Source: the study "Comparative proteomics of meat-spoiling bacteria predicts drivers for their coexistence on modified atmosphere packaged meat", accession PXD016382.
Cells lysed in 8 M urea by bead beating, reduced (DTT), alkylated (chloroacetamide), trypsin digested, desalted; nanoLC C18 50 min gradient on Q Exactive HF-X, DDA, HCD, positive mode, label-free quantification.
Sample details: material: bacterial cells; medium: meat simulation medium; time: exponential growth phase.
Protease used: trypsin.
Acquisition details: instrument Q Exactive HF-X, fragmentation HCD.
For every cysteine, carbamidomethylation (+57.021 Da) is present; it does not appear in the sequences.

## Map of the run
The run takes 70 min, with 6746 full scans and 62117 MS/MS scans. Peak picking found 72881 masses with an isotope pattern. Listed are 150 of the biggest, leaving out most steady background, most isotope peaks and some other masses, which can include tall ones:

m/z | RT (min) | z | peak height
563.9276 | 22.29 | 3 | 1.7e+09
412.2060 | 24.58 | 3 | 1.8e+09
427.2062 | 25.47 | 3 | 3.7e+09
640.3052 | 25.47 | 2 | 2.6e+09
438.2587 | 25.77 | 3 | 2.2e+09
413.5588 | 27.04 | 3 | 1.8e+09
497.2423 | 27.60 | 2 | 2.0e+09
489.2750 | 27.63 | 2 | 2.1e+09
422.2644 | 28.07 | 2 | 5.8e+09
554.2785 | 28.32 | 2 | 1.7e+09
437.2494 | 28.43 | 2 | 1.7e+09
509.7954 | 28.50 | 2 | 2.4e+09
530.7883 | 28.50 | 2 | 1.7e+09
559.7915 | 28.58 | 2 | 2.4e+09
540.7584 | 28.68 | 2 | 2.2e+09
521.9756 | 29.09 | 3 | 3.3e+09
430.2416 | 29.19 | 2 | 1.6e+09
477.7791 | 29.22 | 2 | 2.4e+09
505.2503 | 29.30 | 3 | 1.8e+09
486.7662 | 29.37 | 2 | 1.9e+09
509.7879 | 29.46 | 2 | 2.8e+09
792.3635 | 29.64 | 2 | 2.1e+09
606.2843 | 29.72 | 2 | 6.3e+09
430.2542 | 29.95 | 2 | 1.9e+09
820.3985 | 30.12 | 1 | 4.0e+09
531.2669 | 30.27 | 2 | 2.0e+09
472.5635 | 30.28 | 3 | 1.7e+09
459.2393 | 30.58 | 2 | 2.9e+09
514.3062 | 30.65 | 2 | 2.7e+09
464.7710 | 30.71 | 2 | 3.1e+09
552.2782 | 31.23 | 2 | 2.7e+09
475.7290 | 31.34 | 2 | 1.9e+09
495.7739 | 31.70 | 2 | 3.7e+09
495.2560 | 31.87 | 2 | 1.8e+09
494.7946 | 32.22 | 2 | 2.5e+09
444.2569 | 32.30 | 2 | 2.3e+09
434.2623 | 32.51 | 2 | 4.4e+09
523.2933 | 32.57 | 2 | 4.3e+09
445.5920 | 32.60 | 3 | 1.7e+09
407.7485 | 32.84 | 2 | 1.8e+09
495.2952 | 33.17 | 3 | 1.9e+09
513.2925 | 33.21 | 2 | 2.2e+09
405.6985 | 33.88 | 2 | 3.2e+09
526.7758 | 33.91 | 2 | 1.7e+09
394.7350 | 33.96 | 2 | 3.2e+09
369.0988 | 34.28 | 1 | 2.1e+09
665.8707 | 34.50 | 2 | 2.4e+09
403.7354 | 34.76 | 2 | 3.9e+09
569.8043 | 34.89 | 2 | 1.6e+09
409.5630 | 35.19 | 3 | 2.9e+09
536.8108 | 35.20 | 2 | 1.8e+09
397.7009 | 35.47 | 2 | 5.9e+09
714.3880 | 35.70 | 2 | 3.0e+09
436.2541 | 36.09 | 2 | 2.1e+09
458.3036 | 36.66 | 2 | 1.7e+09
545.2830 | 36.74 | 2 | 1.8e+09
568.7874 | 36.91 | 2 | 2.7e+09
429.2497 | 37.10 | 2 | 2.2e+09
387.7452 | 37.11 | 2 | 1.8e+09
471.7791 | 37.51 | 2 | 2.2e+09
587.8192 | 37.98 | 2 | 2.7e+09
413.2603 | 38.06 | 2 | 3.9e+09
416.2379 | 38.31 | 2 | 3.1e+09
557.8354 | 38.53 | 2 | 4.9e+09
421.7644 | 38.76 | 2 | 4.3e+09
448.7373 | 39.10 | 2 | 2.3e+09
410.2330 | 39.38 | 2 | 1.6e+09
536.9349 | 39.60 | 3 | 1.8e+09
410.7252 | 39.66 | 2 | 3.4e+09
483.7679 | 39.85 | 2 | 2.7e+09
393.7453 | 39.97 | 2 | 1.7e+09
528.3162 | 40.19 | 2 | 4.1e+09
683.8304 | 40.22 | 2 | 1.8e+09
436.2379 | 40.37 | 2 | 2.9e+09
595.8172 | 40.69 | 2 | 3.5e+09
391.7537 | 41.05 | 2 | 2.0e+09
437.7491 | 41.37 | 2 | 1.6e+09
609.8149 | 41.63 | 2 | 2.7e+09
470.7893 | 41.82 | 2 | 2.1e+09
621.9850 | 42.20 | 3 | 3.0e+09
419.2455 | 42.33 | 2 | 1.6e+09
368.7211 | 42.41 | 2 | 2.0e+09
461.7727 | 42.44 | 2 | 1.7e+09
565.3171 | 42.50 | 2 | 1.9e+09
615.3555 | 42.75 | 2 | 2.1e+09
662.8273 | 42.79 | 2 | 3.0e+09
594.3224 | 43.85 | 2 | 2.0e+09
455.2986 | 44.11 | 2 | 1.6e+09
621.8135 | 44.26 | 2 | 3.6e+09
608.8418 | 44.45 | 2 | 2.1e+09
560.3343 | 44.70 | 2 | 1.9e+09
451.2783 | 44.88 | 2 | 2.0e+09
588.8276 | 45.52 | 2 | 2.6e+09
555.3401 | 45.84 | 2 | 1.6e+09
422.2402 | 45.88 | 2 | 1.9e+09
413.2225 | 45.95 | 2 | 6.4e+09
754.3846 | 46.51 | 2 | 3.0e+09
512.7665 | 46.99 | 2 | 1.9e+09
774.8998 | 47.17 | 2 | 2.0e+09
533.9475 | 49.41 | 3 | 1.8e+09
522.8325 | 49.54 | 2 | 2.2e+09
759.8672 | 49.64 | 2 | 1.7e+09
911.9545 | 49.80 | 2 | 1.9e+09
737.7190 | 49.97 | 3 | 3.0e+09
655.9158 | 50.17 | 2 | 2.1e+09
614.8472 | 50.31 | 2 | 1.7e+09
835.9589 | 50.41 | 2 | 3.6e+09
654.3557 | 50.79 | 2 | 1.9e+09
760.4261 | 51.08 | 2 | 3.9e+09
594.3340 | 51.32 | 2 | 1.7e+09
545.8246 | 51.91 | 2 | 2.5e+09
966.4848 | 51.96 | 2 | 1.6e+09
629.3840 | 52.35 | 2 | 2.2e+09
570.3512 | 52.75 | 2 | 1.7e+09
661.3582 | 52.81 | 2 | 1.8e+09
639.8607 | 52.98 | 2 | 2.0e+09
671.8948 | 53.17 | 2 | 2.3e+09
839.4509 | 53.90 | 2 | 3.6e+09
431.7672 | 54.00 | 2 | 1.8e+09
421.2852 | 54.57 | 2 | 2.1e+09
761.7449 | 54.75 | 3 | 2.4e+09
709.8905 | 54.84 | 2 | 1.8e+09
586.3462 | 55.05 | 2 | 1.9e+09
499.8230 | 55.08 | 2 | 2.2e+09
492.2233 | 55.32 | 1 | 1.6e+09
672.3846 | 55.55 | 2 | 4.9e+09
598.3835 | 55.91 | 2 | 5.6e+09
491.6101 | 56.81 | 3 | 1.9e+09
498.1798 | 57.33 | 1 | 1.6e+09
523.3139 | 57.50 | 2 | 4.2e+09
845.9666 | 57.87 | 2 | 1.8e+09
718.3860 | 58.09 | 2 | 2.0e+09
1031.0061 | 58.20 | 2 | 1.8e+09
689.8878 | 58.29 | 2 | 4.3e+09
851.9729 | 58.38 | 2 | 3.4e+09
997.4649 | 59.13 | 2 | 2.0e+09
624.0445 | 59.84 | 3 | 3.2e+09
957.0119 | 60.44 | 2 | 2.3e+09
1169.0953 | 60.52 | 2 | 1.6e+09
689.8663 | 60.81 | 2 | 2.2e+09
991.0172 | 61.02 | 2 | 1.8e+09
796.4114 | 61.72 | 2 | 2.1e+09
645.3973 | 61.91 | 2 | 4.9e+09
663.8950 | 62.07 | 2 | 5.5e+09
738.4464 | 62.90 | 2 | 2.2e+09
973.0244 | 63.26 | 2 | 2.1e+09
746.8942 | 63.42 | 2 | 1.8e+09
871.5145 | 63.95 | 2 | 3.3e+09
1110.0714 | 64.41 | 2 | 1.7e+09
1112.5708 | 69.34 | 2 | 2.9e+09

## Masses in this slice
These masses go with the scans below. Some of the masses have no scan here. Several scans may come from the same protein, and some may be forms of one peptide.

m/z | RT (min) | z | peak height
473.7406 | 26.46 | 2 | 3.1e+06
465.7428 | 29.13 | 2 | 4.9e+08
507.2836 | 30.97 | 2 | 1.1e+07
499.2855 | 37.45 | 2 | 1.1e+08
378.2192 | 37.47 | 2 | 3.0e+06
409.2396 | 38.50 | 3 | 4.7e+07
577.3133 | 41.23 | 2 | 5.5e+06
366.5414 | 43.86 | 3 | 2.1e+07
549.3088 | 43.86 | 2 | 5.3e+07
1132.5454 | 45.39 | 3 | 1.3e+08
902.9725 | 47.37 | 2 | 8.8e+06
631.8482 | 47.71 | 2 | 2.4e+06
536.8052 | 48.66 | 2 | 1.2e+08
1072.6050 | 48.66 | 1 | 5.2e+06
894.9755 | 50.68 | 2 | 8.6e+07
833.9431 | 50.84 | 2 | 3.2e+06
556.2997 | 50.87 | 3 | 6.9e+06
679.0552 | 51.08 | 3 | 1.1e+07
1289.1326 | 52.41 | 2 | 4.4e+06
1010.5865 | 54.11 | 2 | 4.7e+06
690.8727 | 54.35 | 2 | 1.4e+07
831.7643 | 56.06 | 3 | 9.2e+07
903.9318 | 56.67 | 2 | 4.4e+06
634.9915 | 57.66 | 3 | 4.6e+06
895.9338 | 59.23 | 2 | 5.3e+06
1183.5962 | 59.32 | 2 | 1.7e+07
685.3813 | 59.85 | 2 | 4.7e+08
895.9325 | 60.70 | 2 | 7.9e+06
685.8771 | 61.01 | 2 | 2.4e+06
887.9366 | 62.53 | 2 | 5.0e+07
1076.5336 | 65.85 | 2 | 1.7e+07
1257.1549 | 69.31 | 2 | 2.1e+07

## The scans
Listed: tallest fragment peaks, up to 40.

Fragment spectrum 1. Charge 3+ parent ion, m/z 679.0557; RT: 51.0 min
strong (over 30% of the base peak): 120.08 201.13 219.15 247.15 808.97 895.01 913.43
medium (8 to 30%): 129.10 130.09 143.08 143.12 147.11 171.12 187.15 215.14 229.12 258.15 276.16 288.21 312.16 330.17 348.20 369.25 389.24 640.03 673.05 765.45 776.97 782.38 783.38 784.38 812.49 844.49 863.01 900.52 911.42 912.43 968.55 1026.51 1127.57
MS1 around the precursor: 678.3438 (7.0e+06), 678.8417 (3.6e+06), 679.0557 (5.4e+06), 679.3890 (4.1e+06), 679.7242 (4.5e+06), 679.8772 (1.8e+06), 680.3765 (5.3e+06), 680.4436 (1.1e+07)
Fragment ions: 120.08 Imm-F; 129.10 y(1)-H2O+; 130.09 y(1)-NH3+; 147.11 y(1)+; 187.15 int(TI-CO); 215.14 int(TI); 219.15 a(2)+; 247.15 b(2)+; 258.15 y(2)-H2O+; 276.16 y(2)+; 348.20 b(3)+; 389.24 y(3)+; 673.05 p-H2O+++; 765.45 y(13)++; 776.97 y(14)-CH4SO++; 808.97 y(14)++; 812.49 y(15)-CH4SO++; 844.49 y(15)++; 863.01 y(16)-CH4SO++; 895.01 y(16)++; 968.55 y(17)++
Sequence: VFTASNVM(+15.99)IRPSTILIEK (prob. 90%)
Source protein: Quaternary amine transport ATP-binding protein (CKN69_11000, A0A2R8A0R0)

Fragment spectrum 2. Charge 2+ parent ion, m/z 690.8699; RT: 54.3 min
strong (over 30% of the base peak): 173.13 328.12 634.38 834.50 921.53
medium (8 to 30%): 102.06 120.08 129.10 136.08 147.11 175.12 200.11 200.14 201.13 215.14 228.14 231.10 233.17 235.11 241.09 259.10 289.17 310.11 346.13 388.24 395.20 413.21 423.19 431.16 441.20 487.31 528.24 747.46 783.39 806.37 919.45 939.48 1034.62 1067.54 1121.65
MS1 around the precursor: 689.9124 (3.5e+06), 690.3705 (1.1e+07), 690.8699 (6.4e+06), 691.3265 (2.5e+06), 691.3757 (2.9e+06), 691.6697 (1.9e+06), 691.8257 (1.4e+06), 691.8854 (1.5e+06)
Fragment ions: 102.06 a(1)+; 120.08 Imm-F; 173.13 int(SI-CO); 175.12 y(1)+; 201.13 int(SI); 231.10 a(2)+; 241.09 b(2)-H2O+; 259.10 b(2)+; 289.17 y(2)+; 328.12 b(3)-H2O+; 346.13 b(3)+; 388.24 y(3)+; 441.20 b(4)-H2O+; 487.31 y(4)+; 528.24 b(5)-H2O+; 634.38 y(5)+; 747.46 y(6)+; 834.50 y(7)+; 921.53 y(8)+; 1034.62 y(9)+; 1121.65 y(10)+
Sequence: EESISSIFVVNR at M+1 (prob. 99%)
Source protein: Quaternary amine transport ATP-binding protein (CKN69_11000, A0A2R8A0R0)

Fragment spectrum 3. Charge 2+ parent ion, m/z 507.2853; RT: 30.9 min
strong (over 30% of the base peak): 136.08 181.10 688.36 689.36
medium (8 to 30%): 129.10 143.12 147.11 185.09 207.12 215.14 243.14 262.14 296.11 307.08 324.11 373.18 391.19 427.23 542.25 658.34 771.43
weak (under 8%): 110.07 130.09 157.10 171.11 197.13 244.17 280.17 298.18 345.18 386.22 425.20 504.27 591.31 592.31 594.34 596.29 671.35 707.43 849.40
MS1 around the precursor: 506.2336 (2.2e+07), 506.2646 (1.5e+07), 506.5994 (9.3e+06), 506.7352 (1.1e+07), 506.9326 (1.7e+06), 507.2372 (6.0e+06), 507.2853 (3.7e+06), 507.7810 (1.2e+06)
Fragment ions: 110.07 Imm-H; 129.10 y(1)-H2O+; 130.09 y(1)-NH3+; 147.11 y(1)+; 215.14 a(2)+; 243.14 b(2)+; 386.22 y(7)++; 594.34 y(6)-CH4SO+; 658.34 y(6)+; 707.43 y(7)-CH4SO+; 771.43 y(7)+
Sequence: ELIGM(+15.99)VHAK (prob. 90%)
Source protein: Quaternary amine transport ATP-binding protein (CKN69_11000, A0A2R8A0R0)
Apparently also in the isolation window: YCPSIEDK, charge 2, m/z 506.23; its peaks: 262.14 y(2)+; 324.11 b(2)+; 391.19 y(3)+; 504.27 y(4)+; 591.31 y(5)+; 688.36 y(6)+

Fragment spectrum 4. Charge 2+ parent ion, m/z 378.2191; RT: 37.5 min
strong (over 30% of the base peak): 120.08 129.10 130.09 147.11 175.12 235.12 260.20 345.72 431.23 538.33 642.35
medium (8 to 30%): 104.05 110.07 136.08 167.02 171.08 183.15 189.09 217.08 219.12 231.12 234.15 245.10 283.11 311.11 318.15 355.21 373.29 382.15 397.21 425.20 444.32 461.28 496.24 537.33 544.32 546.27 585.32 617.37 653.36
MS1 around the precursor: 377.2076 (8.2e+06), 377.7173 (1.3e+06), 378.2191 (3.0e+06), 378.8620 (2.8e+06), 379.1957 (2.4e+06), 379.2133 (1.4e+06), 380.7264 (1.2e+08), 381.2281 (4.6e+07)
Fragment ions: 104.05 Imm-M; 110.07 Imm-H; 130.09 y(1)-NH3+; 147.11 y(1)+; 355.21 y(3)+; 585.32 y(5)+; 642.35 y(6)+
Sequence: IGMVHAK (prob. 95%)
Source protein: Quaternary amine transport ATP-binding protein (CKN69_11000, A0A2R8A0R0)

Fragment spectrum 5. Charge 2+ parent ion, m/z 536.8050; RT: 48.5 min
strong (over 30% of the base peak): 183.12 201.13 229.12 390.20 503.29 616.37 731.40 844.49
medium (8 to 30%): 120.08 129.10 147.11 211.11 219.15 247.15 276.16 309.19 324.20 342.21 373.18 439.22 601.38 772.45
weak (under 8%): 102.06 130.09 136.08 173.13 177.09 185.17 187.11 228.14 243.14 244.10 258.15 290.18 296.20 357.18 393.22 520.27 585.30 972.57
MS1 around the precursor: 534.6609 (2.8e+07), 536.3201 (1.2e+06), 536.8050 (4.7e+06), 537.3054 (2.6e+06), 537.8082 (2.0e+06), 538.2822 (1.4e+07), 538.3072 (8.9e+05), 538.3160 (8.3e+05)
Fragment ions: 102.06 a(1)+; 129.10 y(1)-H2O+; 130.09 y(1)-NH3+; 147.11 y(1)+; 201.13 a(2)+; 211.11 b(2)-H2O+; 228.14 int(IN); 229.12 b(2)+; 244.10 int(NE); 258.15 y(2)-H2O+; 276.16 y(2)+; 324.20 b(3)-H2O+; 342.21 b(3)+; 357.18 int(INE); 373.18 y(3)-NH3+; 390.20 y(3)+; 439.22 b(4)-H2O+; 503.29 y(4)+; 616.37 y(5)+; 731.40 y(6)+; 844.49 y(7)+
Sequence: EVLDLINEK (prob. 99%)
Source protein: Quaternary amine transport ATP-binding protein (CKN69_11000, A0A2R8A0R0)

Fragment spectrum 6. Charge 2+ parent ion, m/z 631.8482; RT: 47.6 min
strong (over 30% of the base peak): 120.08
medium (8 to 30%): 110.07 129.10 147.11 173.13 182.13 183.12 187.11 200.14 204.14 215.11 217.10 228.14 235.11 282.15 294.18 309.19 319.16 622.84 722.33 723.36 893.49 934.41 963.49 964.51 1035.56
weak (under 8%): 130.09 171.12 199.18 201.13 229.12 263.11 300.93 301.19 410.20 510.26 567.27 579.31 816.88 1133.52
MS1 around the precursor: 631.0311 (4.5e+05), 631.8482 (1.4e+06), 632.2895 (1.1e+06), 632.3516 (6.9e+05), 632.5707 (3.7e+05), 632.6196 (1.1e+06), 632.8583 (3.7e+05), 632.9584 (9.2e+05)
Fragment ions: 120.08 Imm-F; 129.10 y(1)-H2O+; 130.09 y(1)-NH3+; 147.11 y(1)+; 171.12 int(VA); 173.13 int(VT-CO); 183.12 int(VT-H2O); 200.14 a(2)+; 201.13 int(VT); 228.14 b(2)+; 235.11 int(DF-CO); 263.11 int(DF); 282.15 b(3)-NH3+; 294.18 y(2)+; 410.20 b(5)-NH3+; 510.26 y(4)+; 622.84 p-H2O++; 723.36 y(6)+; 893.49 y(8)+; 964.51 y(9)+; 1035.56 y(10)+
Sequence: QVAAGLNVTDFK (prob. 99%)
Source protein: Aldoketomutase (gloA, A0A4R9CNC2)

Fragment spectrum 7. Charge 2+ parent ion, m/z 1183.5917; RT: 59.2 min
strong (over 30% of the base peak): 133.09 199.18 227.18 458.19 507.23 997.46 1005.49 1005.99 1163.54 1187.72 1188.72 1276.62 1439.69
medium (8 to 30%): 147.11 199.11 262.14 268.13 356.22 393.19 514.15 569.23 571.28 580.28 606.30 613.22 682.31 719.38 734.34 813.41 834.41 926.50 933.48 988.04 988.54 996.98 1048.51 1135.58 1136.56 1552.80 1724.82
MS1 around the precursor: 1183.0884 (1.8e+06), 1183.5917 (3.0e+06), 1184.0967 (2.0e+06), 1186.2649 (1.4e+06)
Fragment ions: 147.11 y(1)+; 199.18 a(2)+; 227.18 b(2)+; 262.14 y(2)+; 356.22 b(3)+; 393.19 y(3)+; 458.19 int(PTSGD); 507.23 y(4)+; 571.28 int(PTSGDI); 606.30 y(5)+; 719.38 y(6)+; 813.41 b(8)+; 834.41 y(7)+; 926.50 b(9)+; 933.48 y(8)+; 996.98 y(18)-NH3++; 1005.49 y(18)++; 1005.99 y(18)++ 13C; 1048.51 y(9)+; 1163.54 y(10)+; 1276.62 y(11)+; 1439.69 y(12)+; 1724.82 y(15)+
Sequence: LIEPTSGDIYLDDVDLVNMDK at M+1 (prob. 99%)
Source protein: Quaternary amine transport ATP-binding protein (CKN69_11000, A0A2R8A0R0)

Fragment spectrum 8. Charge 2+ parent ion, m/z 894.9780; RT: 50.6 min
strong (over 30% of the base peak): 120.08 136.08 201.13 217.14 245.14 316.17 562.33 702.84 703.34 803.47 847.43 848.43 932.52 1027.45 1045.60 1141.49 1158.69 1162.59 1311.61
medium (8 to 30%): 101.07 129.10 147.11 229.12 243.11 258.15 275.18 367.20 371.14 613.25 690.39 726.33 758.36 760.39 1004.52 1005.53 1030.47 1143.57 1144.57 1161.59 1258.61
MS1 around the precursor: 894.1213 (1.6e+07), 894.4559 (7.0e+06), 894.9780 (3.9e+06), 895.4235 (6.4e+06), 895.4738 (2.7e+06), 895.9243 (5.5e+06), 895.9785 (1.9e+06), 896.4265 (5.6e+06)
Fragment ions: 101.07 Imm-Q; 129.10 y(1)-H2O+; 147.11 y(1)+; 258.15 y(2)-NH3+; 275.18 y(2)+; 562.33 y(5)+; 613.25 b(5)-H2O+; 690.39 y(6)+; 726.33 b(6)-H2O+; 803.47 y(7)+; 932.52 y(8)+; 1045.60 y(9)+; 1158.69 y(10)+
Sequence: EMQNQLLELQSTVQK (prob. 99%)
Source protein: Quaternary amine transport ATP-binding protein (CKN69_11000, A0A2R8A0R0)

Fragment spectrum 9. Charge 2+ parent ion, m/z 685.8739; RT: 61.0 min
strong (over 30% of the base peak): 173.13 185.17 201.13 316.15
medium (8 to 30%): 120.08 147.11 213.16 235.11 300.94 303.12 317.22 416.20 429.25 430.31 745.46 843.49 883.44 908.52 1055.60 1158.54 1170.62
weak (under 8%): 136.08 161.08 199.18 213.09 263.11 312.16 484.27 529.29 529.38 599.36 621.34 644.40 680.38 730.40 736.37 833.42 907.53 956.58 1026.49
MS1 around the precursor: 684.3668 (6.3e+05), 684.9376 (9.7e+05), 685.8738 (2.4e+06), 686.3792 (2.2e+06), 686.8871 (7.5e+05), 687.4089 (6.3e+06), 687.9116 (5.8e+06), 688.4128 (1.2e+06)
Fragment ions: 120.08 Imm-F; 136.08 Imm-Y; 147.11 y(1)+; 173.13 a(2)+; 185.17 int(VL-CO); 201.13 b(2)+; 213.16 int(VL); 235.11 int(DF-CO); 263.11 int(DF); 316.15 b(3)+; 317.22 y(3)+; 430.31 y(4)+; 529.38 y(5)+; 644.40 y(6)+; 745.46 y(7)+; 908.52 y(8)+; 1055.60 y(9)+; 1170.62 y(10)+
Sequence: SLDFYTN(+0.98)VLGLK (prob. 99%)
Source protein: Aldoketomutase (gloA, A0A4R9CNC2)

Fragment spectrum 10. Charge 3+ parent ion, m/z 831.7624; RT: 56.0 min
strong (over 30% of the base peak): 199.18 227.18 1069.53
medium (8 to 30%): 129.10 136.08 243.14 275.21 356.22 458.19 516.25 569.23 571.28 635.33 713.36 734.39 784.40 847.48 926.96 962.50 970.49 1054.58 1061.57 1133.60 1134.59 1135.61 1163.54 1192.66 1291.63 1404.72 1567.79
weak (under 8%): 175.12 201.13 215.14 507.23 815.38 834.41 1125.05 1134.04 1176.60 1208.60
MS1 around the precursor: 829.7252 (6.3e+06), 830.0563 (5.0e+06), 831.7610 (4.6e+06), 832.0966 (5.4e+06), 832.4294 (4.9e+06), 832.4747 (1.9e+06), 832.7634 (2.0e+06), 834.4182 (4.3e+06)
Fragment ions: 129.10 y(1)-H2O+; 136.08 Imm-Y; 199.18 a(2)+; 215.14 int(IE-CO); 227.18 b(2)+; 243.14 int(IE); 275.21 y(2)+; 356.22 b(3)+; 458.19 int(PTSGD); 571.28 int(PTSGDI); 635.33 y(5)+; 713.36 y(19)+++; 734.39 y(6)+; 784.40 y(13)++; 847.48 y(7)+; 926.96 y(16)++; 962.50 y(8)+; 970.49 y(17)++; 1061.57 y(9)+; 1069.53 y(19)++; 1125.05 y(20)-H2O++; 1134.04 y(20)++; 1176.60 y(10)+; 1291.63 y(11)+; 1404.72 y(12)+; 1567.79 y(13)+
Sequence: LIEPTSGDIYLDDVDLVNMDKK (prob. 99%)
Source protein: Quaternary amine transport ATP-binding protein (CKN69_11000, A0A2R8A0R0)

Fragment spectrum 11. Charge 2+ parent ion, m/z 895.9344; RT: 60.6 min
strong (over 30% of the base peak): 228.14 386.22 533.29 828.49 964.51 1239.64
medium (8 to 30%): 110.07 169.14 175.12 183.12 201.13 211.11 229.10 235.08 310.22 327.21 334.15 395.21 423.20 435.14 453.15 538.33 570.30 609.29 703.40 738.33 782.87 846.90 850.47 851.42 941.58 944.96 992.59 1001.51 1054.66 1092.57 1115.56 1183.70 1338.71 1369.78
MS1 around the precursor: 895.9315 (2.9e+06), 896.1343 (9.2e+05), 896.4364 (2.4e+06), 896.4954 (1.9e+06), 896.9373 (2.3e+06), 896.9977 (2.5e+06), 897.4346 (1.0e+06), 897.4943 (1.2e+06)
Fragment ions: 175.12 y(1)+; 235.08 b(2)+; 386.22 y(3)+; 435.14 b(4)-H2O+; 453.15 b(4)+; 533.29 y(4)+; 703.40 y(6)+; 850.47 y(7)+; 964.51 y(8)+; 1092.57 y(9)+; 1239.64 y(10)+; 1338.71 y(11)+
Sequence: SM(+15.99)SMVFQNFGLFPNR (prob. 85%) or SMSM(+15.99)VFQNFGLFPNR (prob. 10%)
The peaks do not settle the modification site.
Source protein: Quaternary amine transport ATP-binding protein (CKN69_11000, A0A2R8A0R0)
Apparently also in the isolation window: VDAHWEIIPQIMAIR, charge 2, m/z 896.50; its peaks: 423.20 b(4)+; 609.29 b(5)+; 738.33 b(6)+; 828.49 y(7)+; 851.42 b(7)+; 941.58 y(8)+; 1054.66 y(9)+; 1183.70 y(10)+; 1369.78 y(11)+

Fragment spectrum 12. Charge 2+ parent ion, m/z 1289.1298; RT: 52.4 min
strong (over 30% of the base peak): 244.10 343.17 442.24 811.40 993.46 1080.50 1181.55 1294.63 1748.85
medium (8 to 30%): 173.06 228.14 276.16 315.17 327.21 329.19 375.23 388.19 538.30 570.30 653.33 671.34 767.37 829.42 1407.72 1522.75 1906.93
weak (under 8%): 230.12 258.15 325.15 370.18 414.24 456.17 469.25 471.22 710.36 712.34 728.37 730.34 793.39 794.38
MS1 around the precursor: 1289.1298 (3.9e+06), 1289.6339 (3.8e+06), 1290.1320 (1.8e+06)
Fragment ions: 173.06 b(2)+; 228.14 int(VQ); 230.12 int(QT); 244.10 b(3)+; 258.15 y(2)-H2O+; 276.16 y(2)+; 315.17 a(4)+; 325.15 b(4)-H2O+; 327.21 int(VVQ); 329.19 int(VQT); 343.17 b(4)+; 375.23 y(3)+; 388.19 int(QTGT); 414.24 a(5)+; 442.24 b(5)+; 456.17 int(PEND); 538.30 y(4)+; 570.30 b(6)+; 653.33 b(7)-H2O+; 671.34 b(7)+; 710.36 b(8)-H2O+; 728.37 b(8)+; 767.37 y(6)+; 811.40 b(9)-H2O+; 829.42 b(9)+; 993.46 y(8)+; 1080.50 y(9)+; 1181.55 y(10)+; 1294.63 y(11)+; 1407.72 y(12)+; 1522.75 y(13)+; 1748.85 y(15)+; 1906.93 y(17)+
Sequence: DGAVVQTGTPEDILTSPENDYVEK (prob. 99%)
Source protein: Quaternary amine transport ATP-binding protein (CKN69_11000, A0A2R8A0R0)

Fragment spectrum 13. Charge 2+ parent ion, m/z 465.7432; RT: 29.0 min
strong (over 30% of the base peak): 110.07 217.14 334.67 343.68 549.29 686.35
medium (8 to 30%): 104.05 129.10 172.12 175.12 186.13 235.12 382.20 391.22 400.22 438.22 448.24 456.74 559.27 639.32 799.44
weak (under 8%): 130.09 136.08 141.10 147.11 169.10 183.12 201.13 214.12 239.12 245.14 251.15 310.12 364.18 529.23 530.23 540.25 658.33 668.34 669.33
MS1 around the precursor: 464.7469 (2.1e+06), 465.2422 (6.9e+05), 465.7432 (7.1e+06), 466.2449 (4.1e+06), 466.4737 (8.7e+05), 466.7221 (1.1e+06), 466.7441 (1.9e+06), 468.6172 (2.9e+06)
Fragment ions: 104.05 Imm-M; 110.07 Imm-H; 175.12 y(1)+; 217.14 a(2)+; 239.12 int(HT); 245.14 b(2)+; 251.15 int(LH); 334.67 y(5)-H2O++; 343.68 y(5)++; 364.18 b(3)-H2O+; 382.20 b(3)+; 391.22 y(6)-H2O++; 400.22 y(6)++; 448.24 y(3)+; 456.74 p-H2O++; 549.29 y(4)+; 668.34 y(5)-H2O+; 669.33 y(5)-NH3+; 686.35 y(5)+; 799.44 y(6)+
Sequence: MLHTCIR (prob. 99%)
Source protein: Aldoketomutase (gloA, A0A4R9CNC2)

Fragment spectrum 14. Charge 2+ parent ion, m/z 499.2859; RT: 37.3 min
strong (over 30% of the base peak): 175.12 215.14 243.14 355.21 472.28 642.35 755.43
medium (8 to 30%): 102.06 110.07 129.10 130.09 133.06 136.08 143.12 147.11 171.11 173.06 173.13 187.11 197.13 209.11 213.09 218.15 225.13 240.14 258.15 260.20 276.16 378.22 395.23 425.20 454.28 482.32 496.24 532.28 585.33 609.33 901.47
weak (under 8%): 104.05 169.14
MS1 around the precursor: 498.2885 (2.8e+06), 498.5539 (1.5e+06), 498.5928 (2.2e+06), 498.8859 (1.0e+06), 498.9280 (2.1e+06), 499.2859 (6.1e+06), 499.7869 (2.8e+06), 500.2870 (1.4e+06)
Against scan 3, this peptide measures about 16.00 Da lighter. Shared peaks include scan 3's b(2)+ and y(1)+. Shifted by that mass, divided by the ion's charge: that scan's y(6)+ to 642.35, y(7)+ to 755.43, y(7)++ to 378.22.
Fragment ions: 102.06 a(1)+; 104.05 Imm-M; 110.07 Imm-H; 129.10 y(1)-H2O+; 130.09 y(1)-NH3+; 143.12 int(IG-CO); 147.11 y(1)+; 171.11 int(IG); 209.11 int(HA); 215.14 a(2)+; 218.15 y(2)+; 225.13 b(2)-H2O+; 243.14 b(2)+; 355.21 y(3)+; 378.22 y(7)++; 395.23 b(4)-H2O+; 425.20 int(GMVH); 454.28 y(4)+; 585.33 y(5)+; 642.35 y(6)+; 755.43 y(7)+
Sequence: ELIGMVHAK (prob. 99%)
Source protein: Quaternary amine transport ATP-binding protein (CKN69_11000, A0A2R8A0R0)

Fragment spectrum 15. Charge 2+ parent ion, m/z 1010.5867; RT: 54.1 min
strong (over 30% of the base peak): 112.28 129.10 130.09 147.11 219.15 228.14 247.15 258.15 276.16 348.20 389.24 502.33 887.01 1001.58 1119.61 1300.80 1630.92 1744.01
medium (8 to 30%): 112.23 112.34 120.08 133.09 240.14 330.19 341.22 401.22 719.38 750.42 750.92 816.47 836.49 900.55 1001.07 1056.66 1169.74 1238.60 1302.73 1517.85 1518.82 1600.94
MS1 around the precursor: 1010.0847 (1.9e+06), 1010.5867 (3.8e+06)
Fragment ions: 120.08 Imm-F; 129.10 y(1)-H2O+; 130.09 y(1)-NH3+; 147.11 y(1)+; 219.15 a(2)+; 247.15 b(2)+; 258.15 y(2)-H2O+; 276.16 y(2)+; 330.19 b(3)-H2O+; 348.20 b(3)+; 389.24 y(3)+; 401.22 b(4)-H2O+; 502.33 y(4)+; 719.38 b(7)+; 750.42 b(14)-H2O++; 750.92 b(14)-H2O++ 13C; 836.49 y(15)++; 887.01 y(16)++; 900.55 y(8)+; 1001.07 p-H2O++; 1001.58 p-NH3++; 1056.66 y(9)+; 1119.61 b(10)+; 1169.74 y(10)+; 1517.85 b(14)+; 1600.94 y(14)+; 1630.92 b(15)+; 1744.01 b(16)+
Sequence: VFTASNVMIRPSTILIEK at M+1 (prob. 99%)
Source protein: Quaternary amine transport ATP-binding protein (CKN69_11000, A0A2R8A0R0)

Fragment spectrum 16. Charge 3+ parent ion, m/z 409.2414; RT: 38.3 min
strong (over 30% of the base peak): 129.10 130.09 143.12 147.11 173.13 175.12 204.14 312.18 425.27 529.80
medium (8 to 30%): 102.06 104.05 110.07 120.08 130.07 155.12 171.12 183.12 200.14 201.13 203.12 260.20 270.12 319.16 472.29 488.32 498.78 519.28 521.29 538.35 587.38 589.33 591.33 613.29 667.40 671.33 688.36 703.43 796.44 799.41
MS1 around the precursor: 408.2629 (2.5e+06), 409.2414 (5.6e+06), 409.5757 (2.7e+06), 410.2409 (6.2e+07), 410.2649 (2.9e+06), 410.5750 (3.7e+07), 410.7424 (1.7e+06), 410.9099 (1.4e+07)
Fragment ions: 102.06 Imm-E; 110.07 Imm-H; 175.12 y(1)+; 312.18 y(2)+; 425.27 y(3)+; 498.78 y(8)++; 538.35 y(4)+; 667.40 y(5)+; 671.33 b(6)-NH3+; 688.36 b(6)+; 796.44 y(6)+
Sequence: KTSLEEIIHR (prob. 99%)
Source protein: Quaternary amine transport ATP-binding protein (CKN69_11000, A0A2R8A0R0)

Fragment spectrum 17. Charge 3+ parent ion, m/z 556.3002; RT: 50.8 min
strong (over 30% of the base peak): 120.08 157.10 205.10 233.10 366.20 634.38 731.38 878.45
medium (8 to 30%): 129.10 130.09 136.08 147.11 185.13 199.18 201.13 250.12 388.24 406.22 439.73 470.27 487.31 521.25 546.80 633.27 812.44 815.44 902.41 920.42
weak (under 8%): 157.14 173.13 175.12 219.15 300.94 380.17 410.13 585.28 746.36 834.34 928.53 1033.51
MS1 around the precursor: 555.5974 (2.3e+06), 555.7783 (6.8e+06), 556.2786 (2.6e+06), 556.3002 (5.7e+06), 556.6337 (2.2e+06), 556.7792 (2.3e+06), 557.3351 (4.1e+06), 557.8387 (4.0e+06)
Fragment ions: 120.08 Imm-F; 175.12 y(1)+; 388.24 y(3)+; 487.31 y(4)+; 633.27 b(5)+; 634.38 y(5)+; 746.36 b(6)+; 902.41 b(8)-H2O+; 920.42 b(8)+; 1033.51 b(9)+
Sequence: MREESISSIFVVNR (prob. 99%)
Source protein: Quaternary amine transport ATP-binding protein (CKN69_11000, A0A2R8A0R0)
Apparently also in the isolation window: TMFPLGGMEK, charge 2, m/z 555.78; its peaks: 147.11 y(1)+; 233.10 b(2)+; 380.17 b(3)+; 521.25 y(5)+; 731.38 y(7)+; 878.45 y(8)+

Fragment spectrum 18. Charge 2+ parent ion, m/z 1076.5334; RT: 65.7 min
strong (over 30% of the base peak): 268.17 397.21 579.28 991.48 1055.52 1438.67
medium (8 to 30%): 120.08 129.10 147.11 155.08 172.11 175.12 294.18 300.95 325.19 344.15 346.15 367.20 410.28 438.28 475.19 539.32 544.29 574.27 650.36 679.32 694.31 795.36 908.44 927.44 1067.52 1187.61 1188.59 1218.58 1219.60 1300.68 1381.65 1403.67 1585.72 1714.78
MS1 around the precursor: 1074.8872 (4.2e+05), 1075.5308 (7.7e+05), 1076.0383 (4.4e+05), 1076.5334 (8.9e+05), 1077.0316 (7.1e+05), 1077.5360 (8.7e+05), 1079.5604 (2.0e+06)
Fragment ions: 120.08 Imm-F; 129.10 y(1)-H2O+; 147.11 y(1)+; 155.08 int(PG); 268.17 b(3)+; 325.19 b(4)+; 367.20 y(3)+; 397.21 int(PGLE); 410.28 a(5)+; 438.28 b(5)+; 579.28 y(5)+; 694.31 y(6)+; 795.36 y(7)+; 908.44 y(8)+; 991.48 y(17)++; 1055.52 y(9)+; 1067.52 p-H2O++; 1218.58 y(10)+; 1381.65 y(11)+; 1438.67 y(12)+; 1585.72 y(13)+; 1714.78 y(14)+
Sequence: GLPGLEFGYYFITDPDGYK (prob. 99%)
Source protein: Aldoketomutase (gloA, A0A4R9CNC2)

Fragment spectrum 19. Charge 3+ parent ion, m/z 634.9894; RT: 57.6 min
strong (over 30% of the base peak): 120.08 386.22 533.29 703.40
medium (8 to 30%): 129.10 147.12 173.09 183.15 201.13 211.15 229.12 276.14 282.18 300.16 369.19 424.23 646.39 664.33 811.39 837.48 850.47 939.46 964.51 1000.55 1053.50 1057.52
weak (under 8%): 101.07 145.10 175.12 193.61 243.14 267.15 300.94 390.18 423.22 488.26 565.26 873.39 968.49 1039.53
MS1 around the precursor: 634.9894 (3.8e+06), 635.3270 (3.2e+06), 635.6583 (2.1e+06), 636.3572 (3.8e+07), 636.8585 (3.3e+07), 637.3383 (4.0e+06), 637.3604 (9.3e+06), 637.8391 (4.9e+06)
Against scan 11, this peptide measures about 112.09 Da heavier. Shared peaks include scan 11's y(1)+, y(3)+, y(4)+, y(6)+, y(7)+ and y(8)+. Moved by the same mass: scan 11's b(4)+ to 565.26 (b(5)+ here).
Fragment ions: 101.07 Imm-Q; 120.08 Imm-F; 175.12 y(1)+; 193.61 y(3)++; 267.15 y(4)++; 276.14 int(FQ); 369.19 y(3)-NH3+; 386.22 y(3)+; 390.18 int(FQN); 533.29 y(4)+; 565.26 b(5)+; 664.33 b(6)+; 703.40 y(6)+; 811.39 b(7)+; 850.47 y(7)+; 939.46 b(8)+; 964.51 y(8)+; 1053.50 b(9)+
Sequence: KSMSMVFQNFGLFPNR (prob. 99%)
Source protein: Quaternary amine transport ATP-binding protein (CKN69_11000, A0A2R8A0R0)

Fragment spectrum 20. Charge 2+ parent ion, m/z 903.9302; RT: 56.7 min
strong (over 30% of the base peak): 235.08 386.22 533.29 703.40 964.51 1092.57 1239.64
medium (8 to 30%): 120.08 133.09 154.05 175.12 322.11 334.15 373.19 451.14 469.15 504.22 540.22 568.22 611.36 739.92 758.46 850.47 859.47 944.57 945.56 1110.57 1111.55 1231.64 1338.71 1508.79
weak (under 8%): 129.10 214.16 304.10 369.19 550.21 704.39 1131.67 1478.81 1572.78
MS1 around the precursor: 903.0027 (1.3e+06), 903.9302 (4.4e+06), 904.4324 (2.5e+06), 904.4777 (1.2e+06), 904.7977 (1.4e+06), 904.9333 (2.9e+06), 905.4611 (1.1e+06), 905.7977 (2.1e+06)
Compared with scan 11, the neutral mass is about 15.99 Da heavier. Shared peaks include that scan's y(3)+, y(4)+, y(6)+, y(7)+, y(8)+, y(9)+, y(10)+ and y(11)+. Moved by the same mass: scan 11's b(4)+ to 469.15.
Fragment ions: 120.08 Imm-F; 175.12 y(1)+; 235.08 b(2)+; 304.10 b(3)-H2O+; 322.11 b(3)+; 334.15 int(SM(+15.99)V); 369.19 y(3)-NH3+; 386.22 y(3)+; 451.14 b(4)-H2O+; 469.15 b(4)+; 504.22 b(5)-CH4SO+; 533.29 y(4)+; 540.22 a(5)+; 550.21 b(5)-H2O+; 568.22 b(5)+; 703.40 y(6)+; 850.47 y(7)+; 964.51 y(8)+; 1092.57 y(9)+; 1239.64 y(10)+; 1338.71 y(11)+; 1508.79 y(13)-CH4SO+; 1572.78 y(13)+
Sequence: SM(+15.99)SM(+15.99)VFQNFGLFPNR (prob. 99%)
Source protein: Quaternary amine transport ATP-binding protein (CKN69_11000, A0A2R8A0R0)

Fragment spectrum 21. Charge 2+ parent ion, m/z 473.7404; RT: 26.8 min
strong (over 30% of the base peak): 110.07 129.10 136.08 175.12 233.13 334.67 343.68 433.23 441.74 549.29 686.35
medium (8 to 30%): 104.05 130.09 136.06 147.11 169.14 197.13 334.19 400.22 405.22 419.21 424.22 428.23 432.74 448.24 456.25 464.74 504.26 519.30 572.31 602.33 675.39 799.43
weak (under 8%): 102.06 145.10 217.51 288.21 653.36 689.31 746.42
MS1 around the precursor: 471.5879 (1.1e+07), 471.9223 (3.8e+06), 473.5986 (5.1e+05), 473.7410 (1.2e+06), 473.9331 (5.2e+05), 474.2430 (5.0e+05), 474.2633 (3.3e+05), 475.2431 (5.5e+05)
Relative to scan 13, this peptide measures about 15.99 Da heavier. Shared peaks include scan 13's y(1)+, y(3)+, y(4)+, y(5)+, y(5)++, y(6)+ and y(6)++.
Fragment ions: 104.05 Imm-M; 110.07 Imm-H; 175.12 y(1)+; 197.13 b(2)-CH4SO+; 233.13 a(2)+; 288.21 y(2)+; 334.19 b(3)-CH4SO+; 334.67 y(5)-H2O++; 343.68 y(5)++; 400.22 y(6)++; 441.74 p-CH4SO++; 448.24 y(3)+; 464.74 p-H2O++; 549.29 y(4)+; 686.35 y(5)+; 799.43 y(6)+
Sequence: M(+15.99)LHTCIR (prob. 99%)
Source protein: Aldoketomutase (gloA, A0A4R9CNC2)

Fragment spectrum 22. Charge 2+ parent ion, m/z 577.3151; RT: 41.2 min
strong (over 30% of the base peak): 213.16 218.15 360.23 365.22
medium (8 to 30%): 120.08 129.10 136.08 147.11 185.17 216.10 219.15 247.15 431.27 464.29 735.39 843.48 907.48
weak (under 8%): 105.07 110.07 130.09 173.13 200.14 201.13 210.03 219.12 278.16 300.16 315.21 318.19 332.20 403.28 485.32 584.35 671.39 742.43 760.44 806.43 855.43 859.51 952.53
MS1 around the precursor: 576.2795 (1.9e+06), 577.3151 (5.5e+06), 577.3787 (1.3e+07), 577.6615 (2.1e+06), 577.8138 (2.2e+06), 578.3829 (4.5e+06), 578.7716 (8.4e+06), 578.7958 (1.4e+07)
Fragment ions: none
Sequence: no reliable match

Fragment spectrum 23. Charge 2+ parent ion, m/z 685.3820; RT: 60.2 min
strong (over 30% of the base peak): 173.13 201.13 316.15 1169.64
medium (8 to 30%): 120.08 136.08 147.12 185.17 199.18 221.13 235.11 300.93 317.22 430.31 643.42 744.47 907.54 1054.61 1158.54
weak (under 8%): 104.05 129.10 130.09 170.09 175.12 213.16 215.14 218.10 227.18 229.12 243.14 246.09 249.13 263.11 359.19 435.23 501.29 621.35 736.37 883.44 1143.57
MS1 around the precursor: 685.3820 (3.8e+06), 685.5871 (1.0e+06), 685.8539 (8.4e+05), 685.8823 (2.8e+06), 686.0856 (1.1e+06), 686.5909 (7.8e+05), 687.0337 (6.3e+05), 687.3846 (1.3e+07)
Against scan 9, the neutral mass is about 0.98 Da lighter. Shared peaks include that scan's b(2)+, b(3)+, y(1)+, y(3)+ and y(4)+. Shifted by that mass: scan 9's y(6)+ to 643.42, y(7)+ to 744.47, y(8)+ to 907.54, y(9)+ to 1054.61, y(10)+ to 1169.64.
Fragment ions: 120.08 Imm-F; 129.10 y(1)-H2O+; 130.09 y(1)-NH3+; 136.08 Imm-Y; 147.12 y(1)+; 173.13 a(2)+; 185.17 int(VL-CO); 201.13 b(2)+; 213.16 int(VL); 229.12 int(LD); 235.11 int(DF-CO); 263.11 int(DF); 316.15 b(3)+; 317.22 y(3)+; 430.31 y(4)+; 643.42 y(6)+; 744.47 y(7)+; 907.54 y(8)+; 1054.61 y(9)+; 1169.64 y(10)+
Sequence: SLDFYTNVLGLK (prob. 99%)
Source protein: Aldoketomutase (gloA, A0A4R9CNC2)

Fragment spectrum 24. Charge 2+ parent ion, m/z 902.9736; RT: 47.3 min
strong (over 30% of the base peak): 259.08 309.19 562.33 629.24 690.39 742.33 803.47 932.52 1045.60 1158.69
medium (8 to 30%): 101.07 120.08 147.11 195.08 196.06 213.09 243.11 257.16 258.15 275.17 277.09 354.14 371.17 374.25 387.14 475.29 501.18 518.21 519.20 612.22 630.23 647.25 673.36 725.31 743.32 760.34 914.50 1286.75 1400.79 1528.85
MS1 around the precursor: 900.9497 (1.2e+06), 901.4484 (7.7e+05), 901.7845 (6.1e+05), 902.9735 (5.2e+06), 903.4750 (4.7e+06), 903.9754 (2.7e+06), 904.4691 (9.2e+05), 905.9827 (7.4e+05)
Compared with scan 8, this peptide measures about 15.99 Da heavier. The peaks in common include that scan's y(1)+, y(2)+, y(5)+, y(6)+, y(7)+, y(8)+, y(9)+ and y(10)+.
Fragment ions: 101.07 Imm-Q; 147.11 y(1)+; 213.09 b(2)-CH4SO+; 243.11 int(QN); 257.16 y(2)-H2O+; 258.15 y(2)-NH3+; 259.08 b(2)-H2O+; 275.17 y(2)+; 277.09 b(2)+; 374.25 y(3)+; 387.14 b(3)-H2O+; 475.29 y(4)+; 501.18 b(4)-H2O+; 518.21 int(M(+15.99)QNQ); 519.20 b(4)+; 562.33 y(5)+; 629.24 b(5)-H2O+; 647.25 b(5)+; 673.36 y(6)-NH3+; 690.39 y(6)+; 742.33 b(6)-H2O+; 760.34 b(6)+; 803.47 y(7)+; 914.50 y(8)-H2O+; 932.52 y(8)+; 1045.60 y(9)+; 1158.69 y(10)+; 1286.75 y(11)+; 1400.79 y(12)+; 1528.85 y(13)+
Sequence: EM(+15.99)QNQLLELQSTVQK (prob. 99%)
Source protein: Quaternary amine transport ATP-binding protein (CKN69_11000, A0A2R8A0R0)

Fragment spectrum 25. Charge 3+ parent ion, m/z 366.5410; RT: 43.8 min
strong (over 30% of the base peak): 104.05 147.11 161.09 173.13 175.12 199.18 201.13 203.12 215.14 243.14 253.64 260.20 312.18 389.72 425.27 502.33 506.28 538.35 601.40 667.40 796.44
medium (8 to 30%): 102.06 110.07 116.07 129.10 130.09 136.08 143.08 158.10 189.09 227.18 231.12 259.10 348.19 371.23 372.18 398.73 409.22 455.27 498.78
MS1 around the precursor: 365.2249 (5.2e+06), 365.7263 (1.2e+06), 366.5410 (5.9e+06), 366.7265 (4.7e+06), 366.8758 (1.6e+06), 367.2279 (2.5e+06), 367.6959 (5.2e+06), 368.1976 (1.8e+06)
Against scan 16, the neutral mass is about 128.10 Da lighter. The peaks in common include scan 16's y(1)+, y(2)+, y(3)+, y(4)+, y(5)+, y(6)+ and y(8)++.
Fragment ions: 102.06 Imm-E; 110.07 Imm-H; 161.09 a(2)+; 175.12 y(1)+; 189.09 b(2)+; 312.18 y(2)+; 372.18 int(LEE); 389.72 y(6)-H2O++; 398.73 y(6)++; 425.27 y(3)+; 455.27 y(7)++; 498.78 y(8)++; 538.35 y(4)+; 667.40 y(5)+; 796.44 y(6)+
Sequence: TSLEEIIHR (prob. 99%)
Source protein: Quaternary amine transport ATP-binding protein (CKN69_11000, A0A2R8A0R0)

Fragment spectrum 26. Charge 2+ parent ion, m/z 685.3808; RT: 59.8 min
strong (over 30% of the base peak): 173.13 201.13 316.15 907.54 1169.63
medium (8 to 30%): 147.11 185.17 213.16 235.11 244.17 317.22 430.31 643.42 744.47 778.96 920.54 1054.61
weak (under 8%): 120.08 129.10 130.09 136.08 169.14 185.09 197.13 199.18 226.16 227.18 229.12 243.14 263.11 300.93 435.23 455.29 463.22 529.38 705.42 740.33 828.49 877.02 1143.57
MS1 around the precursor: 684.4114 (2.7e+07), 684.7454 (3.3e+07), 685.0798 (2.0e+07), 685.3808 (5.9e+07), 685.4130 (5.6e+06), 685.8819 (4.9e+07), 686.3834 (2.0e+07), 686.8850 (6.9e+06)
The same precursor as scan 23 and at about the same time. The peaks in common include that scan's y(1)+, y(3)+, y(4)+, y(6)+, y(7)+, y(8)+, y(9)+ and y(10)+.
Fragment ions: 120.08 Imm-F; 129.10 y(1)-H2O+; 130.09 y(1)-NH3+; 136.08 Imm-Y; 147.11 y(1)+; 173.13 a(2)+; 185.17 int(VL-CO); 201.13 b(2)+; 213.16 int(VL); 229.12 int(LD); 235.11 int(DF-CO); 263.11 int(DF); 316.15 b(3)+; 317.22 y(3)+; 430.31 y(4)+; 435.23 a(4)+; 463.22 b(4)+; 529.38 y(5)+; 643.42 y(6)+; 744.47 y(7)+; 907.54 y(8)+; 1054.61 y(9)+; 1169.63 y(10)+
Sequence: SLDFYTNVLGLK (prob. 99%)
Source protein: Aldoketomutase (gloA, A0A4R9CNC2)

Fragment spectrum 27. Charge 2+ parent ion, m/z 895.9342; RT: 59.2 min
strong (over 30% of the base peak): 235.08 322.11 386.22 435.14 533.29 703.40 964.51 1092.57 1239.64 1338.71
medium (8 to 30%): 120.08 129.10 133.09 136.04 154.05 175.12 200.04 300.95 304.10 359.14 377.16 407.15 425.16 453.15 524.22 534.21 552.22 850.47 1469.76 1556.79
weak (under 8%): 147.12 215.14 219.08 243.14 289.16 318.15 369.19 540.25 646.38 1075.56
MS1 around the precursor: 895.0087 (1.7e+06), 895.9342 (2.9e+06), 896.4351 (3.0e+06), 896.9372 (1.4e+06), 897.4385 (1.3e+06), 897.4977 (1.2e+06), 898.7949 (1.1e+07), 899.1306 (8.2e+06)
The same precursor as scan 11. Shared peaks include scan 11's y(3)+, y(4)+, y(6)+, y(7)+, y(8)+, y(9)+, y(10)+ and y(11)+.
Fragment ions: 120.08 Imm-F; 175.12 y(1)+; 219.08 int(SM); 235.08 b(2)+; 289.16 y(2)+; 304.10 b(3)-H2O+; 318.15 int(SMV); 322.11 b(3)+; 369.19 y(3)-NH3+; 386.22 y(3)+; 425.16 a(4)+; 435.14 b(4)-H2O+; 453.15 b(4)+; 524.22 a(5)+; 533.29 y(4)+; 534.21 b(5)-H2O+; 552.22 b(5)+; 646.38 y(5)+; 703.40 y(6)+; 850.47 y(7)+; 964.51 y(8)+; 1092.57 y(9)+; 1239.64 y(10)+; 1338.71 y(11)+; 1469.76 y(12)+; 1556.79 y(13)+
Sequence: SM(+15.99)SMVFQNFGLFPNR (prob. 99%)
Source protein: Quaternary amine transport ATP-binding protein (CKN69_11000, A0A2R8A0R0)

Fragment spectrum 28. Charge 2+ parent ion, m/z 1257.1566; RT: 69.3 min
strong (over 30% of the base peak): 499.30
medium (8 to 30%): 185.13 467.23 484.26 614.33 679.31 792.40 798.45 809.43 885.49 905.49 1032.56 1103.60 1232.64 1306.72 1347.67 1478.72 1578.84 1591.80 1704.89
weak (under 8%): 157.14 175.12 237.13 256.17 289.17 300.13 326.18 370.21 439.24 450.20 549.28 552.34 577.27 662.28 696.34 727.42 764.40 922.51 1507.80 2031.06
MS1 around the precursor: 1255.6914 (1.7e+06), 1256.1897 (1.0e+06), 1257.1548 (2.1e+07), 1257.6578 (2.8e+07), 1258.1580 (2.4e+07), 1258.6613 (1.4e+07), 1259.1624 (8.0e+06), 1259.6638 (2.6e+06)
Fragment ions: 157.14 a(2)+; 175.12 y(1)+; 185.13 b(2)+; 256.17 b(3)+; 289.17 y(2)+; 300.13 int(ANN); 326.18 int(PDI); 370.21 b(4)+; 467.23 b(5)-NH3+; 484.26 b(5)+; 499.30 y(4)+; 552.34 int(PDILL); 614.33 y(5)+; 679.31 b(7)-NH3+; 696.34 b(7)+; 727.42 y(6)+; 792.40 b(8)-NH3+; 798.45 y(7)+; 809.43 b(8)+; 885.49 y(8)+; 905.49 b(9)-NH3+; 922.51 b(9)+; 1032.56 y(9)+; 1103.60 y(10)+; 1232.64 y(11)+; 1347.67 y(12)+; 1478.72 y(13)+; 1591.80 y(14)+; 1704.89 y(15)+
Sequence: ALANNPDILLMDEAFSALDPLNR (prob. 99%)
Source protein: Quaternary amine transport ATP-binding protein (CKN69_11000, A0A2R8A0R0)

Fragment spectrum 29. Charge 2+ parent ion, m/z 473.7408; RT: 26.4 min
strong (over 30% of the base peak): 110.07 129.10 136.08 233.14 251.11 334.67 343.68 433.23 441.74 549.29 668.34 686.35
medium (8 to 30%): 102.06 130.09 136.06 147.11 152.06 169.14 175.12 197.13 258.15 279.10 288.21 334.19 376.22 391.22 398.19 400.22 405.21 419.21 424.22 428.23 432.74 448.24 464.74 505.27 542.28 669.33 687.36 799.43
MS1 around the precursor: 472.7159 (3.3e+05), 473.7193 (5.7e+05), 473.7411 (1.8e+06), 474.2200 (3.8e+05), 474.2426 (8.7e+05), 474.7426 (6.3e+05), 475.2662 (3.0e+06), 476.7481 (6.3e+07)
Same precursor as scan 21 and at about the same time. Recurring here: scan 21's y(1)+, y(2)+, y(3)+, y(4)+, y(5)+, y(5)++, y(6)+ and y(6)++.
Fragment ions: 110.07 Imm-H; 175.12 y(1)+; 197.13 b(2)-CH4SO+; 233.14 a(2)+; 288.21 y(2)+; 334.19 b(3)-CH4SO+; 334.67 y(5)-H2O++; 343.68 y(5)++; 391.22 y(6)-H2O++; 398.19 b(3)+; 400.22 y(6)++; 441.74 p-CH4SO++; 448.24 y(3)+; 464.74 p-H2O++; 549.29 y(4)+; 668.34 y(5)-H2O+; 669.33 y(5)-NH3+; 686.35 y(5)+; 799.43 y(6)+
Sequence: M(+15.99)LHTCIR (prob. 99%)
Source protein: Aldoketomutase (gloA, A0A4R9CNC2)

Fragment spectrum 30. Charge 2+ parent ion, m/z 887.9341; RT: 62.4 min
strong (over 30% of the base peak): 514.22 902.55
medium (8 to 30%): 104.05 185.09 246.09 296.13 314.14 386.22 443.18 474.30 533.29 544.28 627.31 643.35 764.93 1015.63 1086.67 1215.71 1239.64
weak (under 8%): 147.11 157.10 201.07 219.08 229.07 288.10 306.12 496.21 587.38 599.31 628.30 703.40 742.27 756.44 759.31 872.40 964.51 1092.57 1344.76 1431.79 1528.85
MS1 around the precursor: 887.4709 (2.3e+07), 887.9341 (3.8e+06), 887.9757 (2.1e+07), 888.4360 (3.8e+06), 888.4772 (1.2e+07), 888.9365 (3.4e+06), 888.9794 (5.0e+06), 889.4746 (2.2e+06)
Compared with scan 27, this peptide measures about 16.00 Da lighter. Shared peaks include that scan's y(3)+, y(4)+, y(6)+, y(8)+, y(9)+ and y(10)+. Shifted by that mass: that scan's b(2)+ to 219.08, b(3)+ to 306.12.
Fragment ions: 104.05 Imm-M; 201.07 b(2)-H2O+; 219.08 b(2)+; 288.10 b(3)-H2O+; 306.12 b(3)+; 386.22 y(3)+; 533.29 y(4)+; 703.40 y(6)+; 964.51 y(8)+; 1092.57 y(9)+; 1239.64 y(10)+
Sequence: SMSMVFQNFGLFPNR (prob. 99%)
Source protein: Quaternary amine transport ATP-binding protein (CKN69_11000, A0A2R8A0R0)
Apparently also in the isolation window: MNPSEEAIPFAIDVLK, charge 2, m/z 887.47; its peaks: 147.11 y(1)+; 246.09 b(2)+; 474.30 y(4)+; 587.38 y(5)+; 759.31 b(7)+; 872.40 b(8)+; 902.55 y(8)+; 1015.63 y(9)+; 1086.67 y(10)+; 1215.71 y(11)+; 1344.76 y(12)+; 1431.79 y(13)+; 1528.85 y(14)+

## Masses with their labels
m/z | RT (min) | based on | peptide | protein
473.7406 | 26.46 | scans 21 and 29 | M(+15.99)LHTCIR | gloA
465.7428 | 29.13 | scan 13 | MLHTCIR | gloA
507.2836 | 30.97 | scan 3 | ELIGM(+15.99)VHAK | Quaternary amine transport ATP-binding protein (A0A2R8A0R0)
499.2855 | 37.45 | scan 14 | ELIGMVHAK | Quaternary amine transport ATP-binding protein (A0A2R8A0R0)
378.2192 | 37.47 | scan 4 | IGMVHAK | Quaternary amine transport ATP-binding protein (A0A2R8A0R0)
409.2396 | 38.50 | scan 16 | KTSLEEIIHR | Quaternary amine transport ATP-binding protein (A0A2R8A0R0)
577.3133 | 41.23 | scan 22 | not assigned | -
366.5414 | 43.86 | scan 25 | TSLEEIIHR | Quaternary amine transport ATP-binding protein (A0A2R8A0R0)
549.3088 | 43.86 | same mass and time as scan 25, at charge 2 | TSLEEIIHR | Quaternary amine transport ATP-binding protein (A0A2R8A0R0)
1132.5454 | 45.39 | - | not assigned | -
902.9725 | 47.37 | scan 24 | EM(+15.99)QNQLLELQSTVQK | Quaternary amine transport ATP-binding protein (A0A2R8A0R0)
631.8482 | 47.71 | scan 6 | QVAAGLNVTDFK | gloA
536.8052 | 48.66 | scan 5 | EVLDLINEK | Quaternary amine transport ATP-binding protein (A0A2R8A0R0)
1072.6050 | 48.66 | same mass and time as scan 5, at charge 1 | EVLDLINEK | Quaternary amine transport ATP-binding protein (A0A2R8A0R0)
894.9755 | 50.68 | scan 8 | EMQNQLLELQSTVQK | Quaternary amine transport ATP-binding protein (A0A2R8A0R0)
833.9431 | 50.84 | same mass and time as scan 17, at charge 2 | MREESISSIFVVNR | Quaternary amine transport ATP-binding protein (A0A2R8A0R0)
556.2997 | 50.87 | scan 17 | MREESISSIFVVNR | Quaternary amine transport ATP-binding protein (A0A2R8A0R0)
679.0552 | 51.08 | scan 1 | VFTASNVM(+15.99)IRPSTILIEK | Quaternary amine transport ATP-binding protein (A0A2R8A0R0)
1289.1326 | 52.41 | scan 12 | DGAVVQTGTPEDILTSPENDYVEK | Quaternary amine transport ATP-binding protein (A0A2R8A0R0)
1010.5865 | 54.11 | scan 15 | VFTASNVMIRPSTILIEK at M+1 | Quaternary amine transport ATP-binding protein (A0A2R8A0R0)
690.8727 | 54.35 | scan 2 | EESISSIFVVNR at M+1 | Quaternary amine transport ATP-binding protein (A0A2R8A0R0)
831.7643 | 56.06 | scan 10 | LIEPTSGDIYLDDVDLVNMDKK | Quaternary amine transport ATP-binding protein (A0A2R8A0R0)
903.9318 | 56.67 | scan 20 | SM(+15.99)SM(+15.99)VFQNFGLFPNR | Quaternary amine transport ATP-binding protein (A0A2R8A0R0)
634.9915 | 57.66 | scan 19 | KSMSMVFQNFGLFPNR | Quaternary amine transport ATP-binding protein (A0A2R8A0R0)
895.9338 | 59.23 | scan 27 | SM(+15.99)SMVFQNFGLFPNR | Quaternary amine transport ATP-binding protein (A0A2R8A0R0)
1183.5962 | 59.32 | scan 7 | LIEPTSGDIYLDDVDLVNMDK at M+1 | Quaternary amine transport ATP-binding protein (A0A2R8A0R0)
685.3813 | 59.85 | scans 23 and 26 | SLDFYTNVLGLK | gloA
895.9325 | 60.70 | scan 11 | SM(+15.99)SMVFQNFGLFPNR (site uncertain) | Quaternary amine transport ATP-binding protein (A0A2R8A0R0)
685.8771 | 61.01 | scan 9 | SLDFYTN(+0.98)VLGLK | gloA
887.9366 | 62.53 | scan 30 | SMSMVFQNFGLFPNR | Quaternary amine transport ATP-binding protein (A0A2R8A0R0)
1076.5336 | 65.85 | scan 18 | GLPGLEFGYYFITDPDGYK | gloA
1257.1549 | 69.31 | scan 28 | ALANNPDILLMDEAFSALDPLNR | Quaternary amine transport ATP-binding protein (A0A2R8A0R0)

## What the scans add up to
- Scans 1, 2, 3, 4, 5, 7, 8, 10, 11, 12, 14, 15, 16, 17, 19, 20, 24, 25, 27, 28 and 30: 15 peptides of Quaternary amine transport ATP-binding protein (CKN69_11000, A0A2R8A0R0). These scans cover residues 76-97, 105-120, 177-199, 201-215, 239-262, 272-289, 299-312 and 315-342 of its 397 residues.
- Scans 6, 9, 13, 18, 21, 23, 26 and 29: 4 peptides of Aldoketomutase (gloA, A0A4R9CNC2). These scans cover residues 5-11, 18-29 and 90-120 of its 126 residues.